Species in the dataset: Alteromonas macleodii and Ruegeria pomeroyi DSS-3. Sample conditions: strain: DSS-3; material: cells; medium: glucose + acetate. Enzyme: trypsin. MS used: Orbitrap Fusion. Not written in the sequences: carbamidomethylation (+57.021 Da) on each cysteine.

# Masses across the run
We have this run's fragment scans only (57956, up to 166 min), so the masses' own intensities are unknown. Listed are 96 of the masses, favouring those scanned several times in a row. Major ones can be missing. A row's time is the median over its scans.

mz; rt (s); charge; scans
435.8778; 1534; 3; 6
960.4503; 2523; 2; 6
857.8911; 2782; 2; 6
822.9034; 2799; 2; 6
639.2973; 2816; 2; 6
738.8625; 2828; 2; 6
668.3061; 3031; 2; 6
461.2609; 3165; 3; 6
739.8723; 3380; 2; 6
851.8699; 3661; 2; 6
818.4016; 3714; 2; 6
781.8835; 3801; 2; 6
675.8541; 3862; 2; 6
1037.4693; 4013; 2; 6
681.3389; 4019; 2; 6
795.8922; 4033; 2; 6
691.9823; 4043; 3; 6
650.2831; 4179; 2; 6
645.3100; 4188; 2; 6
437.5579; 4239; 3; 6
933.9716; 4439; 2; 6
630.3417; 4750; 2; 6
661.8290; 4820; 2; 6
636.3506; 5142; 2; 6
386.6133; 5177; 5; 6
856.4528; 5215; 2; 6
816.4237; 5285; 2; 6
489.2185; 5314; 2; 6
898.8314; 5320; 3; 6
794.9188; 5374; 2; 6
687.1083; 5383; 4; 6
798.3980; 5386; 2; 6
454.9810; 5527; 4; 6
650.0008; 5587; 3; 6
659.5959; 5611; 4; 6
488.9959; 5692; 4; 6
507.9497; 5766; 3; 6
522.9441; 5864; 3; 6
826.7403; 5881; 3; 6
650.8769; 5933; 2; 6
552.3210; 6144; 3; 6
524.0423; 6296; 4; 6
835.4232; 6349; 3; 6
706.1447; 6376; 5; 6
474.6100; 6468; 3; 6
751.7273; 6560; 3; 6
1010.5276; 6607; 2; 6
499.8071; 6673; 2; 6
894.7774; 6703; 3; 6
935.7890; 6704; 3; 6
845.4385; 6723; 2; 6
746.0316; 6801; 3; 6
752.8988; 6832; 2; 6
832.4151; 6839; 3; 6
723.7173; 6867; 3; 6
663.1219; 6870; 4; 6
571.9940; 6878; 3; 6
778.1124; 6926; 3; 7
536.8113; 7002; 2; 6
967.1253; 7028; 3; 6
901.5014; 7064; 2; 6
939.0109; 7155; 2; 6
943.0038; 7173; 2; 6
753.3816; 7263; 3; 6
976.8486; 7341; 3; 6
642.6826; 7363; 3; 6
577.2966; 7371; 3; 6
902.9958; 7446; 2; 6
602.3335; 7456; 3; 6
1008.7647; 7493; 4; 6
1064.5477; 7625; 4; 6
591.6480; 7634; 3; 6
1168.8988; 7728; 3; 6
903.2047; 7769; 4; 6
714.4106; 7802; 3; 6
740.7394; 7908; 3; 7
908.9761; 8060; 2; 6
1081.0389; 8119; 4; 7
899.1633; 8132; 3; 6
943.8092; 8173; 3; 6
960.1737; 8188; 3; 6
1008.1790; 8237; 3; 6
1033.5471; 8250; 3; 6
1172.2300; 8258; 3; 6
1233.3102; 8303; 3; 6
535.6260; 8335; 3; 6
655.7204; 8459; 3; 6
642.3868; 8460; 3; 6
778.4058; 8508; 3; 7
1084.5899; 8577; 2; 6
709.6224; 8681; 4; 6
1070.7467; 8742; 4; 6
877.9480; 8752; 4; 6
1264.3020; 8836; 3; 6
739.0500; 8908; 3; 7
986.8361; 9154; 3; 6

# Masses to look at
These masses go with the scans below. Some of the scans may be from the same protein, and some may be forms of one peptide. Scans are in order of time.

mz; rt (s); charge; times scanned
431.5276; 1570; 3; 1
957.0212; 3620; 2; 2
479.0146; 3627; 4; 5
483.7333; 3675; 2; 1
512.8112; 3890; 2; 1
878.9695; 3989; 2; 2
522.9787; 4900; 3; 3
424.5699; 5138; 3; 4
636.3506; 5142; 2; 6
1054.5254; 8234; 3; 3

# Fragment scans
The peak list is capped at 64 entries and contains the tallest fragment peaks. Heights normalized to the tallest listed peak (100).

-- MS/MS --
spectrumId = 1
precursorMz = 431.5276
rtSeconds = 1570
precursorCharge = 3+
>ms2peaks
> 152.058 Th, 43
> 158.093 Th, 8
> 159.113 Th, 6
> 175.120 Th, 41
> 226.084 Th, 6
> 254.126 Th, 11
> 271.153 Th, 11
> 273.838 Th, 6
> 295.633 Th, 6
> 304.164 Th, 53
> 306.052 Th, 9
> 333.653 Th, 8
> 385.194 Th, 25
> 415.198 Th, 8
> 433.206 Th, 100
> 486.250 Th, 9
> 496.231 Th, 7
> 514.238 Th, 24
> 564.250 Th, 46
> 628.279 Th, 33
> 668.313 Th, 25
Fragment matches:
y1 +R 175.120
y2 +E 304.164
y3 +E 433.206
y4 +M 564.250
b2 +NR 271.153
b3 +N 385.194
b4 +E 514.238
b5 +N 628.279
y1-NH3 158.093
y3-H2O 415.198
b2-NH3 254.126
b4-H2O 496.231
Match: NRNENTMEER
Posterior probability: 0.99
Other candidates: none

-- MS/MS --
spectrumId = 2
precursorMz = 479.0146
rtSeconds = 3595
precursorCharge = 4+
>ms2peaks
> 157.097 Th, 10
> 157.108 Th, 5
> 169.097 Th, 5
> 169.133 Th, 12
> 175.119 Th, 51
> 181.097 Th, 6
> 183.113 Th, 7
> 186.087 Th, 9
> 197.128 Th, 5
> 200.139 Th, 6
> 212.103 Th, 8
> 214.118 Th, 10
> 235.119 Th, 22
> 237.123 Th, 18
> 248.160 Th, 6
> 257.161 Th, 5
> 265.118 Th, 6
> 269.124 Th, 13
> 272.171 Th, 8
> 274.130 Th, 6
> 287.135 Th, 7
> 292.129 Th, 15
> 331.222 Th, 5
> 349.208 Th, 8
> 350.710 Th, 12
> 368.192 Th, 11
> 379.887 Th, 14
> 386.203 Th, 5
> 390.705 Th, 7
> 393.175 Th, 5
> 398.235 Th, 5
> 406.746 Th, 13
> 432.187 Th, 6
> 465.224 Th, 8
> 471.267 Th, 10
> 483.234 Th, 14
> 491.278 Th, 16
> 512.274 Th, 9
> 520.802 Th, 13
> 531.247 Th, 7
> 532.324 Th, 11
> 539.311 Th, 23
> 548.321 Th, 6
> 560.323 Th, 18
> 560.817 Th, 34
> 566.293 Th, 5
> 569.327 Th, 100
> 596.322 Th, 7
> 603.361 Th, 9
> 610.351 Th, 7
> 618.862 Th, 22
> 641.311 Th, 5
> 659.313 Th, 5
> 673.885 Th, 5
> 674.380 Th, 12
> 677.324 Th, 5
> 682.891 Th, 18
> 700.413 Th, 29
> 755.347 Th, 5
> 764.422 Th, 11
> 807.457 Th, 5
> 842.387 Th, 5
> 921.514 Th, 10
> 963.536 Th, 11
Fragment matches:
y1 +R 175.119
y2 +R 331.222
y6++ 406.746
y7++ +E 471.267
y8++ +V 520.802
y9++ +P 569.327
y9+++ 379.887
y10++ +V 618.862
y11++ +Q 682.891
y12++ +Y 764.422
b2 +VG 157.097
b3 +G 214.118
b5 +AT 386.203
b7 +YQ 677.324
y1-H2O 157.108
y6-NH3++ 398.235
y9-H2O++ 560.323
y9-NH3++ 560.817
y10-NH3++ 610.351
y11-H2O++ 673.885
y11-NH3++ 674.380
b5-H2O 368.192
b7-H2O 659.313
int VP-CO 169.133
int GGA 186.087
int VP 197.128
int TY-CO 237.123
int TY 265.118
int GGAT 287.135
int YQ 292.129
int TYQ 393.175
Match: VGGATYQVPVEVRPERR
Posterior probability: 0.99
Other candidates: none

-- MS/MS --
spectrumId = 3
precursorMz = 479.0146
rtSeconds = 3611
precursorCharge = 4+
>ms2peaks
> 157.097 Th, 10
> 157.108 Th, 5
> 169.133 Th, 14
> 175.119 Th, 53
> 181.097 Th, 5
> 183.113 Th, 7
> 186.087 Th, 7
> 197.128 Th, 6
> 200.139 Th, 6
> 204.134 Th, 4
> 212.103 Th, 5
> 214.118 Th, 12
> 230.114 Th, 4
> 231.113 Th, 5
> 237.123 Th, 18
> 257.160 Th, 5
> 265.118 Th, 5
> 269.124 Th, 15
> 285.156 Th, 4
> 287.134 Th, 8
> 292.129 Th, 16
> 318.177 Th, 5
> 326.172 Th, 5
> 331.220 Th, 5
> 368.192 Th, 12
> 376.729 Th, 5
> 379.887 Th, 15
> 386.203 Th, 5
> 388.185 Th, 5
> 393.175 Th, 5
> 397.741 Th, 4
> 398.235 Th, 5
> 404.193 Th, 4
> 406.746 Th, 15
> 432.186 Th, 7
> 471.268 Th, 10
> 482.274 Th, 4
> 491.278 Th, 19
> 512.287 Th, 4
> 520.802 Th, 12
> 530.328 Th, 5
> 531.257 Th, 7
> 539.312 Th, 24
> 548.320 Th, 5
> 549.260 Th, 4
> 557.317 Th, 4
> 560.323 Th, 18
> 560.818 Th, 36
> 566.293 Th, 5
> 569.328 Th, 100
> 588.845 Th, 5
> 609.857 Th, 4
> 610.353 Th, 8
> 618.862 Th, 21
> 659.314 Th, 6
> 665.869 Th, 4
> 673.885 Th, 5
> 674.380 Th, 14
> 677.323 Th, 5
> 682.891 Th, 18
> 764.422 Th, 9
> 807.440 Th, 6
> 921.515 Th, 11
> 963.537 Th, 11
The same precursor as scan 2 and at about the same time. Recurring here: scan 2's y6++, y7++, y8++, y9++, y9+++, y10++, y11++ and y12++.
Fragment matches:
y1 +R 175.119
y2 +R 331.220
y4 +PE 557.317
y6++ +VR 406.746
y7++ +E 471.268
y8++ +V 520.802
y9++ +P 569.328
y9+++ 379.887
y10++ +V 618.862
y11++ +Q 682.891
y12++ +Y 764.422
b2 +VG 157.097
b3 +G 214.118
b4 +A 285.156
b5 +T 386.203
b7 +YQ 677.323
y1-H2O 157.108
y6-H2O++ 397.741
y6-NH3++ 398.235
y8-NH3++ 512.287
y9-H2O++ 560.323
y9-NH3++ 560.818
y10-H2O++ 609.857
y10-NH3++ 610.353
y11-H2O++ 673.885
y11-NH3++ 674.380
b5-H2O 368.192
b6-H2O 531.257
b7-H2O 659.314
a4 257.160
int VP-CO 169.133
int GGA 186.087
int VP 197.128
int GAT-H2O 212.103
int GAT 230.114
int TY-CO 237.123
int TY 265.118
int GGAT 287.134
int YQ 292.129
int PVE 326.172
int TYQ 393.175
int EVRP 482.274
Match: VGGATYQVPVEVRPERR
Posterior probability: 0.99
Other candidates: none

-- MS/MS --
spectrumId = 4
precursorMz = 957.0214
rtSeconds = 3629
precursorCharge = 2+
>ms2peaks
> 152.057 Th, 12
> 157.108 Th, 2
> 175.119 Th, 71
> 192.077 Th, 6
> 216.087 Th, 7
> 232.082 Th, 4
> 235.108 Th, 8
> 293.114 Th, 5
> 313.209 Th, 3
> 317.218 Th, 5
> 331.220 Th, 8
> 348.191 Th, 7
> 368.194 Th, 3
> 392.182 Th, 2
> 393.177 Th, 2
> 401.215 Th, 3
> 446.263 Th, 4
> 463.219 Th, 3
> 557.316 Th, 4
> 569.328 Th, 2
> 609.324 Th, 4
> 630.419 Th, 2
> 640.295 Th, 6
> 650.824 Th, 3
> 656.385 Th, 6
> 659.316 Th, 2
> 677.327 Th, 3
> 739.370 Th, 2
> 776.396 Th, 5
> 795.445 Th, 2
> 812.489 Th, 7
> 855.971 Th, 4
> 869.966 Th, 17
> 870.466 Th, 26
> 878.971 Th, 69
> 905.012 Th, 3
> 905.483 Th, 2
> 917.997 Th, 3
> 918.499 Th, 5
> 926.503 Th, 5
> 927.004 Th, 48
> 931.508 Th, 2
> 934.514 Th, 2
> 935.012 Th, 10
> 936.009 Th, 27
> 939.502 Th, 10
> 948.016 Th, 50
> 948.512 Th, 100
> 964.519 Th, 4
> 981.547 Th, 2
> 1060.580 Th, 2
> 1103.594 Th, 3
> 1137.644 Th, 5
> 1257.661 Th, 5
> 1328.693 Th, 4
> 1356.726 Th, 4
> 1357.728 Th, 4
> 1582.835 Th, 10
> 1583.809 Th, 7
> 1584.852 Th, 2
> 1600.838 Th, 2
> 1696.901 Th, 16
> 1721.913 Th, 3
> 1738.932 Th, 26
Same neutral mass as scan 2, in a different charge state. The peaks in common include scan 2's b7, y1, y2 and y9++.
Fragment matches:
y1 +R 175.119
y2 +R 331.220
y4 +PE 557.316
y6 +VR 812.489
y9 +PVE 1137.644
y9++ 569.328
y15++ 878.971
b7 677.327
b8 +V 776.396
b13 1356.726
b15 +PE 1582.835
b16 +R 1738.932
b16++ 869.966
y1-H2O 157.108
y2-H2O 313.209
y15-NH3++ 870.466
b5-H2O 368.194
b7-H2O 659.316
b16-NH3 1721.913
prec-H2O++ 948.016
prec-NH3++ 948.512
int TYQ 393.177
b13 M+1 1357.728
Match: VGGATYQVPVEVRPERR
Posterior probability: 0.65
Other candidates: RVGGATYQVPVEVRPER (0.25)

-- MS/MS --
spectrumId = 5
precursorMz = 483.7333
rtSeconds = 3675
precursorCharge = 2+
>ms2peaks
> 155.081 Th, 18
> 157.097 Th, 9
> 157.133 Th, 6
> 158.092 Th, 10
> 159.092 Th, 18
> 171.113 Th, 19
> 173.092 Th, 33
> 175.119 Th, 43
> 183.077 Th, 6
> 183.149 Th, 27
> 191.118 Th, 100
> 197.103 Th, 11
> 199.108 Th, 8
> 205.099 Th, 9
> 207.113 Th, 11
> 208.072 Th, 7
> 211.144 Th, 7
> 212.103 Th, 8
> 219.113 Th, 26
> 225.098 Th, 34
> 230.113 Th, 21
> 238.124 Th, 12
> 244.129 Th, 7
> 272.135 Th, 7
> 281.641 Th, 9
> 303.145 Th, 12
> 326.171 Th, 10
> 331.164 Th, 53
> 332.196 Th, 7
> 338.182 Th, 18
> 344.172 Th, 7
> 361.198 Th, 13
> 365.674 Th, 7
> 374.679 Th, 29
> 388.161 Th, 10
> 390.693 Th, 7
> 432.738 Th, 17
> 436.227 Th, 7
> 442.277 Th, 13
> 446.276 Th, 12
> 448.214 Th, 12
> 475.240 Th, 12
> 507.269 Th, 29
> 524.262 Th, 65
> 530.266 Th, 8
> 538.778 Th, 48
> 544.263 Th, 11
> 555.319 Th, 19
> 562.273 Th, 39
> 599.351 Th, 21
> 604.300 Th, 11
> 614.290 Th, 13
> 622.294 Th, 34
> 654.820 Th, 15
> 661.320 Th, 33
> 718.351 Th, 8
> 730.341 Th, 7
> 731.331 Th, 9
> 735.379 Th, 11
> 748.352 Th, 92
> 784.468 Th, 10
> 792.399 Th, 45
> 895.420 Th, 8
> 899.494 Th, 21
Fragment matches:
y1 +W 205.099
y2 +R 361.198
y3 +Y 524.262
y4 +H 661.320
y4++ 331.164
y5 +S 748.352
y5++ 374.679
y6 +F 895.420
y6++ 448.214
b2 +AF 219.113
y2-NH3 344.172
y5-H2O 730.341
y5-NH3 731.331
y5-H2O++ 365.674
a2 191.118
int SHY 388.161
int SHYR 544.263
immonium W 159.092
Match: AFSHYRW
Posterior probability: 0.99
Other candidates: none

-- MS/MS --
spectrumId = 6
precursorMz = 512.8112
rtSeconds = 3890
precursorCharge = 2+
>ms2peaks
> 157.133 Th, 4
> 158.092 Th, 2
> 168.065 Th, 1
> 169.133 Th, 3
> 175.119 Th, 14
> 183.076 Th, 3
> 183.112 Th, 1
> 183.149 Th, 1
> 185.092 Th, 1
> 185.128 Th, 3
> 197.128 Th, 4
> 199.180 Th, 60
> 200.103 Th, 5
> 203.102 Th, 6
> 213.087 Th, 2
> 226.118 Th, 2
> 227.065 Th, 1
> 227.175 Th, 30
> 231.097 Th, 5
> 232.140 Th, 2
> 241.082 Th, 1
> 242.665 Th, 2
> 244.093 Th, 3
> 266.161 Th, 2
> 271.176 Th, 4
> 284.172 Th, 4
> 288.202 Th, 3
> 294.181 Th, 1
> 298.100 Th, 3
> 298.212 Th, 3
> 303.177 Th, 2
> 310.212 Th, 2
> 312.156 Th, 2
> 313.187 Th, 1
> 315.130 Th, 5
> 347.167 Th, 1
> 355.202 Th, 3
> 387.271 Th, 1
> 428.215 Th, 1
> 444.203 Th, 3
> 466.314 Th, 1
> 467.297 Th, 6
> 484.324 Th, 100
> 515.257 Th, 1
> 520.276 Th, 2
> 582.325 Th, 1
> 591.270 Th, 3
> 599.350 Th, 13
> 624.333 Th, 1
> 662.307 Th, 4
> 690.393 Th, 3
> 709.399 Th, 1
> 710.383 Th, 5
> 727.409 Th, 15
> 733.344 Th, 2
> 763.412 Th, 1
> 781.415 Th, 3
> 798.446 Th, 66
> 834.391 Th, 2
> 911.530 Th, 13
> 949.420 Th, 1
Fragment matches:
y1 +R 175.119
y2 +L 288.202
y3 +V 387.271
y4 +P 484.324
y4++ 242.665
y5 +D 599.350
y6 +Q 727.409
y7 +A 798.446
y8 +L 911.530
b2 +IL 227.175
b3 +A 298.212
y1-NH3 158.092
y2-NH3 271.176
y4-H2O 466.314
y4-NH3 467.297
y5-NH3 582.325
y6-H2O 709.399
y6-NH3 710.383
y6-H2O++ 355.202
y7-NH3 781.415
a2 199.180
int LA-CO 157.133
int PV-CO 169.133
int DP-CO 185.092
int LA 185.128
int PV 197.128
int AQ 200.103
int DP 213.087
int QD 244.093
int PVL 310.212
int DPV 312.156
int LAQ 313.187
int AQD 315.130
int LAQD 428.215
Match: ILAQDPVLR
Posterior probability: 0.99
Other candidates: none

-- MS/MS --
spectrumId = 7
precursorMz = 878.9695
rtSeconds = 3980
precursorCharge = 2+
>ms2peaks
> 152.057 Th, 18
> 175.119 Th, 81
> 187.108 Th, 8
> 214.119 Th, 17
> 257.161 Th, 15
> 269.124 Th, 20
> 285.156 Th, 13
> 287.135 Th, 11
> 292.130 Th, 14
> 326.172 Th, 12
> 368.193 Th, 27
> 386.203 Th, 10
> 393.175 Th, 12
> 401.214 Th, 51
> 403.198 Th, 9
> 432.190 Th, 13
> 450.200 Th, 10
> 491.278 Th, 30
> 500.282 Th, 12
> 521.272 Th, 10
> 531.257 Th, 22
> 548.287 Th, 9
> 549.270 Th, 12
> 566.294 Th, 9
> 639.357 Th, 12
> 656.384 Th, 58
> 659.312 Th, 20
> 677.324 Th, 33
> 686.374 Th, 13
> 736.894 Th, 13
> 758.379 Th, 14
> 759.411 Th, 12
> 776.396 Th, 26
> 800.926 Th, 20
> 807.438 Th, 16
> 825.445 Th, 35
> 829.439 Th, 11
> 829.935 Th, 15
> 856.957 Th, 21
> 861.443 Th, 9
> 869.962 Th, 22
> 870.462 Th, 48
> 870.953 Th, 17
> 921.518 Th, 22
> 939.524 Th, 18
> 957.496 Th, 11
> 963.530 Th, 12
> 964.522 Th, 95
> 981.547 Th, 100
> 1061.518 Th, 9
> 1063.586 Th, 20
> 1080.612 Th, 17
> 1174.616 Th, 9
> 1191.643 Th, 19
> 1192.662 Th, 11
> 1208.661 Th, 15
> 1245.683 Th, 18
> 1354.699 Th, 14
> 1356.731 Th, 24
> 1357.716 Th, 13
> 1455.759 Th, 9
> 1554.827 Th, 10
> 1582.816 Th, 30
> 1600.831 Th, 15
Against scan 2, the neutral mass is about 156.10 Da lighter. Shared peaks include scan 2's b3, b5, b7 and y1. Moved by the same mass, divided by the ion's charge: that scan's y9++ to 491.278 (y8++ here), y12++ to 686.374 (y11++ here).
Fragment matches:
y1 +R 175.119
y3 +PE 401.214
y5 +VR 656.384
y8 +PVE 981.547
y8++ 491.278
y9 +V 1080.612
y10 +Q 1208.661
y11++ +Y 686.374
y12++ +T 736.894
y14 +GA 1600.831
y14++ 800.926
y15++ +G 829.439
b3 +VGG 214.119
b4 +A 285.156
b5 +T 386.203
b6 +Y 549.270
b7 +Q 677.324
b8 +V 776.396
b13 1356.731
b15 +PE 1582.816
y2-NH3 287.135
y5-NH3 639.357
y8-H2O 963.530
y8-NH3 964.522
y9-NH3 1063.586
y10-NH3 1191.643
y11-NH3 1354.699
y12-NH3 1455.759
b5-H2O 368.193
b6-H2O 531.257
b7-H2O 659.312
b8-H2O 758.379
a4 257.161
a6 521.272
a15 1554.827
prec-H2O++ 869.962
prec-NH3++ 870.462
int YQ 292.130
int PVE 326.172
int TYQ 393.175
y15++ M+1 829.935
Match: VGGATYQVPVEVRPER
Posterior probability: 0.99
Other candidates: none

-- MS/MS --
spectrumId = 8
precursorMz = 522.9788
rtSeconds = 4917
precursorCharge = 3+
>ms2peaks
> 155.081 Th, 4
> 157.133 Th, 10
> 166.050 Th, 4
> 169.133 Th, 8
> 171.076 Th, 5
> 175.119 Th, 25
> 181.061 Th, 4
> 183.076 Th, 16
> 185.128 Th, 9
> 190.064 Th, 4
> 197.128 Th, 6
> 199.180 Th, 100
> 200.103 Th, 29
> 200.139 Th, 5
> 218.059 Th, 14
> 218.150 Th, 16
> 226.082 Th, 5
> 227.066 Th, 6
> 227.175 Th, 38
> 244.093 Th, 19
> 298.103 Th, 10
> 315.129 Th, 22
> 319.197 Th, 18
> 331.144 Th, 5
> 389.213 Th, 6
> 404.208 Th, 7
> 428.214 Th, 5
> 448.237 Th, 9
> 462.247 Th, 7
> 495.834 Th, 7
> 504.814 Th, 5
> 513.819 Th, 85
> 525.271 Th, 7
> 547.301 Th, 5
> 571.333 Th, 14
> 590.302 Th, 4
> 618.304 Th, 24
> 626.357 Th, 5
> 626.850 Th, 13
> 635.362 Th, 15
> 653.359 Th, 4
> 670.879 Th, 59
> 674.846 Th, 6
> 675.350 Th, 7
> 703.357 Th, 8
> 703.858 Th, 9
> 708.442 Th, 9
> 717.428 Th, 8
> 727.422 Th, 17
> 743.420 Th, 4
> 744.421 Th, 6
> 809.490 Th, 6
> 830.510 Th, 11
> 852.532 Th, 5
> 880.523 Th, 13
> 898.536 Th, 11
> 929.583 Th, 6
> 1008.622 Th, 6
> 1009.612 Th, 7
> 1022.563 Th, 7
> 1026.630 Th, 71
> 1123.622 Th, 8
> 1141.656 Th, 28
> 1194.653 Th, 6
Against scan 6, the neutral mass is about 542.31 Da heavier. The peaks in common include that scan's b2. Shifted by that mass, divided by the ion's charge: scan 6's y1 to 717.428 (y6 here), y2 to 830.510 (y7 here), y3 to 929.583 (y8 here), y4 to 1026.630 (y9 here), y4++ to 513.819 (y9++ here).
Fragment matches:
y2 +AK 218.150
y3 +T 319.197
y4 +E 448.237
y6 +RL 717.428
y7 +L 830.510
y8 +V 929.583
y9 +P 1026.630
y9++ 513.819
y10 +D 1141.656
y10++ 571.333
y11++ +Q 635.362
y12++ +A 670.879
y13++ +L 727.422
b2 +IL 227.175
y2-H2O 200.139
y9-H2O 1008.622
y9-NH3 1009.612
y9-H2O++ 504.814
y11-H2O++ 626.357
y11-NH3++ 626.850
a2 199.180
int LA-CO 157.133
int PV-CO 169.133
int LA 185.128
int PV 197.128
int AQ 200.103
int QD 244.093
int AQD 315.129
int LAQD 428.214
int PVLRLE 708.442
Match: ILAQDPVLRLETAK
Posterior probability: 0.99
Other candidates: none

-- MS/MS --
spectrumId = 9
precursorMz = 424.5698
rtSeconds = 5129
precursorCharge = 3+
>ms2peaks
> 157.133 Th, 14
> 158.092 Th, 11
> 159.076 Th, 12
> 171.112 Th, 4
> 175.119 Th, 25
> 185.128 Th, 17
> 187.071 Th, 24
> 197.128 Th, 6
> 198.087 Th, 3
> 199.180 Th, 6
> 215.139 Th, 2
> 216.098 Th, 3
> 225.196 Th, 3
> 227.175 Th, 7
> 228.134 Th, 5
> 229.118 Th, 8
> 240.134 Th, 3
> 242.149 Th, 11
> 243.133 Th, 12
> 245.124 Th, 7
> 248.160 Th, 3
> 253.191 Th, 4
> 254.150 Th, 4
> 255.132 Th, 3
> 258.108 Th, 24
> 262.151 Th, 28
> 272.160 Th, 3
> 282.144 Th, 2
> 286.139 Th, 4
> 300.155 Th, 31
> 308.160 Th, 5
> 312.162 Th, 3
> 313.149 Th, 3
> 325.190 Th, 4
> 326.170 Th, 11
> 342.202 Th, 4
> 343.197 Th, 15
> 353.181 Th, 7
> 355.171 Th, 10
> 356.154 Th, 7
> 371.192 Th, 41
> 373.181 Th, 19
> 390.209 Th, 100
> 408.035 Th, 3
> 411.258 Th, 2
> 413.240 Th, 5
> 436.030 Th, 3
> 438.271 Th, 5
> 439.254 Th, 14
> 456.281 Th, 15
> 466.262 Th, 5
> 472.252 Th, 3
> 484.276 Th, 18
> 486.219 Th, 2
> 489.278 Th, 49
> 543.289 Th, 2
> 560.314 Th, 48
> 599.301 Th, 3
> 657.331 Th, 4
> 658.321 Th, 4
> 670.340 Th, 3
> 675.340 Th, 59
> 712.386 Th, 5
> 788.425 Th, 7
Fragment matches:
y1 +R 175.119
y2 +S 262.151
y3 +Q 390.209
y4 +V 489.278
y5 +A 560.314
y6 +D 675.340
y7 +L 788.425
b2 +LA 185.128
b3 +G 242.149
b4 +E 371.192
b5 +L 484.276
b7 +LD 712.386
y1-NH3 158.092
y2-NH3 245.124
y3-NH3 373.181
y4-NH3 472.252
y5-NH3 543.289
y6-H2O 657.331
b4-H2O 353.181
b5-H2O 466.262
a2 157.133
a4 343.197
a5 456.281
int GE-CO 159.076
int AV 171.112
int GE 187.071
int QS-H2O 198.087
int LL-CO 199.180
int EL-CO 215.139
int QS 216.098
int LL 227.175
int VQ 228.134
int LD 229.118
int EL 243.133
int AGE 258.108
int GEL-H2O 282.144
int DAV 286.139
int GEL 300.155
int LLD 342.202
int GELL 413.240
Match: LAGELLDAVQSR
Posterior probability: 0.99
Other candidates: none

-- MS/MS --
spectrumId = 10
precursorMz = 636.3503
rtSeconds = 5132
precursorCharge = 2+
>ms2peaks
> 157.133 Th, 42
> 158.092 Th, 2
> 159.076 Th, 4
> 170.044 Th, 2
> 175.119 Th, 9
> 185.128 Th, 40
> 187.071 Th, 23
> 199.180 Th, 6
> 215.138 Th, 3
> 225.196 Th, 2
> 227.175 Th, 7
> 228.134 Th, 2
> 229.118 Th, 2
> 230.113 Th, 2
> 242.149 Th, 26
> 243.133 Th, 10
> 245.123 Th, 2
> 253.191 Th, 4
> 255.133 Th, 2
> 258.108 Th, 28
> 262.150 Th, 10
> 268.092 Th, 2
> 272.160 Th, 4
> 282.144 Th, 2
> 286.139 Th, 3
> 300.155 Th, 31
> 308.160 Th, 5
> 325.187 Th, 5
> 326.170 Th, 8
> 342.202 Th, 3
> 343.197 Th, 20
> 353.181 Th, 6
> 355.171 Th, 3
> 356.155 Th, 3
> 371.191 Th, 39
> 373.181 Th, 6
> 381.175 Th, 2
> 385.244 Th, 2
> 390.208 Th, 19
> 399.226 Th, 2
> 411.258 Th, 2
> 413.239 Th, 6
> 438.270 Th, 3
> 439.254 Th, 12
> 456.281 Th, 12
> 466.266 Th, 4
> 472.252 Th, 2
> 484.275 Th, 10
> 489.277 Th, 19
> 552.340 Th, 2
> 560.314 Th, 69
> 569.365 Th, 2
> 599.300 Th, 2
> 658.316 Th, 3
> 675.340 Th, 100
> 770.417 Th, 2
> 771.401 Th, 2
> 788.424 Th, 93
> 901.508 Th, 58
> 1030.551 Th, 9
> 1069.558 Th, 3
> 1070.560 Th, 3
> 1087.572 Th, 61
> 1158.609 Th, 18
The same neutral mass as scan 9, at another charge and at about the same time. Recurring here: that scan's b5, y1, y2, y3, y4, y5, y6 and y7.
Fragment matches:
y1 +R 175.119
y2 +S 262.150
y3 +Q 390.208
y4 +V 489.277
y5 +A 560.314
y6 +D 675.340
y7 +L 788.424
y8 +L 901.508
y9 +E 1030.551
y10 +G 1087.572
y11 +A 1158.609
b2 +LA 185.128
b3 +G 242.149
b4 +E 371.191
b5 +L 484.275
y1-NH3 158.092
y2-NH3 245.123
y3-NH3 373.181
y4-NH3 472.252
y6-NH3 658.316
y7-H2O 770.417
y7-NH3 771.401
y10-H2O 1069.558
b4-H2O 353.181
b5-H2O 466.266
a2 157.133
a4 343.197
a5 456.281
int GE-CO 159.076
int GE 187.071
int LL-CO 199.180
int EL-CO 215.138
int LL 227.175
int VQ 228.134
int LD 229.118
int EL 243.133
int AGE 258.108
int GEL-H2O 282.144
int DAV 286.139
int GEL 300.155
int LLD 342.202
int LDAV 399.226
int GELL 413.239
y10-H2O M+1 1070.560
Match: LAGELLDAVQSR
Posterior probability: 0.99
Other candidates: none

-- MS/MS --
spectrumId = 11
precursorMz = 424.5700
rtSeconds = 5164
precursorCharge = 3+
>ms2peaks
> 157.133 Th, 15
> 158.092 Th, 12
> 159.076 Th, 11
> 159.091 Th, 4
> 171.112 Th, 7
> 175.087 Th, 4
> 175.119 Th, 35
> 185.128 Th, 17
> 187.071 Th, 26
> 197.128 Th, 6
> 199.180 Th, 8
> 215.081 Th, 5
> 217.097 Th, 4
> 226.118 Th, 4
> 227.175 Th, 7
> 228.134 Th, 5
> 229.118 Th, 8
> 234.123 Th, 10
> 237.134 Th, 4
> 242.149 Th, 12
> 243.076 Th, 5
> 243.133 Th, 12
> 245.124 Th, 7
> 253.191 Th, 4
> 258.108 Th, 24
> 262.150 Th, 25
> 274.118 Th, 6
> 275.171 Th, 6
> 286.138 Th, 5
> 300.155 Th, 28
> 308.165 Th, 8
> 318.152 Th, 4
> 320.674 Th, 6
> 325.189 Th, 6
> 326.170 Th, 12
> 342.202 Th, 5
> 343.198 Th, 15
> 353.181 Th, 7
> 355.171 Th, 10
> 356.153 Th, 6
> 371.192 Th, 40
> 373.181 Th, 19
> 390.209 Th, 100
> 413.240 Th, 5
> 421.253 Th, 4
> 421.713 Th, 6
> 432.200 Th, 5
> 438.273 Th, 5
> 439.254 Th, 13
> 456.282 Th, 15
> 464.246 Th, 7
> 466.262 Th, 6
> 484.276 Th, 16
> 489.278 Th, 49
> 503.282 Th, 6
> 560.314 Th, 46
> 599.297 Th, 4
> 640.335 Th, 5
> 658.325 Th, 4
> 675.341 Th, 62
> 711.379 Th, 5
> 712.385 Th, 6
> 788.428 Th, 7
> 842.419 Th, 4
Same precursor as scan 9. The peaks in common include scan 9's b7, y1, y2, y3, y4, y5, y6 and y7.
Fragment matches:
y1 +R 175.119
y2 +S 262.150
y3 +Q 390.209
y4 +V 489.278
y5 +A 560.314
y6 +D 675.341
y7 +L 788.428
b2 +LA 185.128
b3 +G 242.149
b4 +E 371.192
b5 +L 484.276
b7 +LD 712.385
y1-NH3 158.092
y2-NH3 245.124
y3-NH3 373.181
b4-H2O 353.181
b5-H2O 466.262
a2 157.133
a4 343.198
a5 456.282
int GE-CO 159.076
int AV 171.112
int GE 187.071
int LL-CO 199.180
int LL 227.175
int VQ 228.134
int LD 229.118
int EL 243.133
int AGE 258.108
int DAV 286.138
int GEL 300.155
int LLD 342.202
int GELL 413.240
Match: LAGELLDAVQSR
Posterior probability: 0.99
Other candidates: none
Likely co-fragmented peptide: NFGIMAHIDAGK, charge 3, m/z 425.22; its peaks: y3 275.171, y5 503.282, y7 711.379, y8 842.419

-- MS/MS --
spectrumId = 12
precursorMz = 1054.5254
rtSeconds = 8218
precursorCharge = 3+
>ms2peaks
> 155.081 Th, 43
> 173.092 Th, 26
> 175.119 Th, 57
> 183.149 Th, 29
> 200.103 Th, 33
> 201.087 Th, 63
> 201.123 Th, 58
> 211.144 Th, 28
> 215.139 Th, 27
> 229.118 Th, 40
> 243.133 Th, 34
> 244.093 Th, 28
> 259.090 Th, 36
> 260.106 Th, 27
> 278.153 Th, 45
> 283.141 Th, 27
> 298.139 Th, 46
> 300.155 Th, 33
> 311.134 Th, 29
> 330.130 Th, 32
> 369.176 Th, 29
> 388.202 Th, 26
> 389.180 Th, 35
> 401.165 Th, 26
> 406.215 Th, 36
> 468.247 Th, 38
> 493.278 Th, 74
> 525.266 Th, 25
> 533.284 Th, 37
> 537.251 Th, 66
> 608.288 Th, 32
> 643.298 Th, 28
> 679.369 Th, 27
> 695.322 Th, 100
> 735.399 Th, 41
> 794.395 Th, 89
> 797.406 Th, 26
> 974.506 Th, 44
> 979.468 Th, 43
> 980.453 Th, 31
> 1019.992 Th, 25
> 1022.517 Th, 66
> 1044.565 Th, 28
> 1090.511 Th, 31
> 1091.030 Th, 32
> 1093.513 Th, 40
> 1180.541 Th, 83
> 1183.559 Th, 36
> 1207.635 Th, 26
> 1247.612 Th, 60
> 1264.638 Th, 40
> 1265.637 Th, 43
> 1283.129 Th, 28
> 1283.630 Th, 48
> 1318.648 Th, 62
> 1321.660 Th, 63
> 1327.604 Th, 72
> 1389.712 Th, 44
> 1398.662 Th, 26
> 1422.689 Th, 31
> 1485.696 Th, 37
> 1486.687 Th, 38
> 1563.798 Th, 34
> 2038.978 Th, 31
Fragment matches:
y2 +MK 278.153
y3 +Q 406.215
y4 +M 537.251
y5 +A 608.288
y6 +S 695.322
y7 +V 794.395
y9 +GQ 979.468
y10 +N 1093.513
y11 +S 1180.541
y12 +F 1327.604
y13 +A 1398.662
y14 +S 1485.696
b2 +LE 243.133
b5 +PGA 468.247
b6 +G 525.266
b8 +PI 735.399
b13 1264.638
b16 +LAD 1563.798
y3-H2O 388.202
y3-NH3 389.180
a2 215.139
int PGAG 283.141
int DLA 300.155
int PGAGPI 493.278
b13 M+1 1265.637
y14 M+1 1486.687
Match: LEPGAGPISVDLDLADLSAFSNGQVSAMQMK
Posterior probability: 0.99
Other candidates: none
Likely co-fragmented peptide: AEEAQAAGADIVGAEDLMETIQSGKIEFDR, charge 3, m/z 1055.50; its peaks: y1 175.119, b2 201.087, b3 330.130, b4 401.165, b13 1183.559, y18 2038.978

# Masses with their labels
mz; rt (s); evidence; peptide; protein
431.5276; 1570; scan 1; NRNENTMEER; rpsG
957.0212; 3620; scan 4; VGGATYQVPVEVRPERR (uncertain); rpsG, if the peptide is right
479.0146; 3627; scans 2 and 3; VGGATYQVPVEVRPERR; rpsG
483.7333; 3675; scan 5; AFSHYRW; rpsG
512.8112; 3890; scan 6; ILAQDPVLR; AsmA family protein (Q5LUV7)
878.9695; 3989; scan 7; VGGATYQVPVEVRPER; rpsG
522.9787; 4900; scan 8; ILAQDPVLRLETAK; AsmA family protein (Q5LUV7)
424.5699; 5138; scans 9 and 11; LAGELLDAVQSR; rpsG
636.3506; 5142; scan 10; LAGELLDAVQSR; rpsG
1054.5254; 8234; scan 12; LEPGAGPISVDLDLADLSAFSNGQVSAMQMK; AsmA family protein (Q5LUV7)

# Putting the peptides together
- Scans 1, 2, 3, 5, 7, 9, 10 and 11: 5 peptides of Small ribosomal subunit protein uS7 (rpsG, Q5LMR3). These scans cover residues 80-96, 110-131 and 150-156 of its 156 residues. Scan 4 may belong here too.
- Scans 6, 8 and 12: 3 peptides of AsmA family protein (SPO0945, Q5LUV7). These scans cover residues 105-118 and 193-223 of its 645 residues.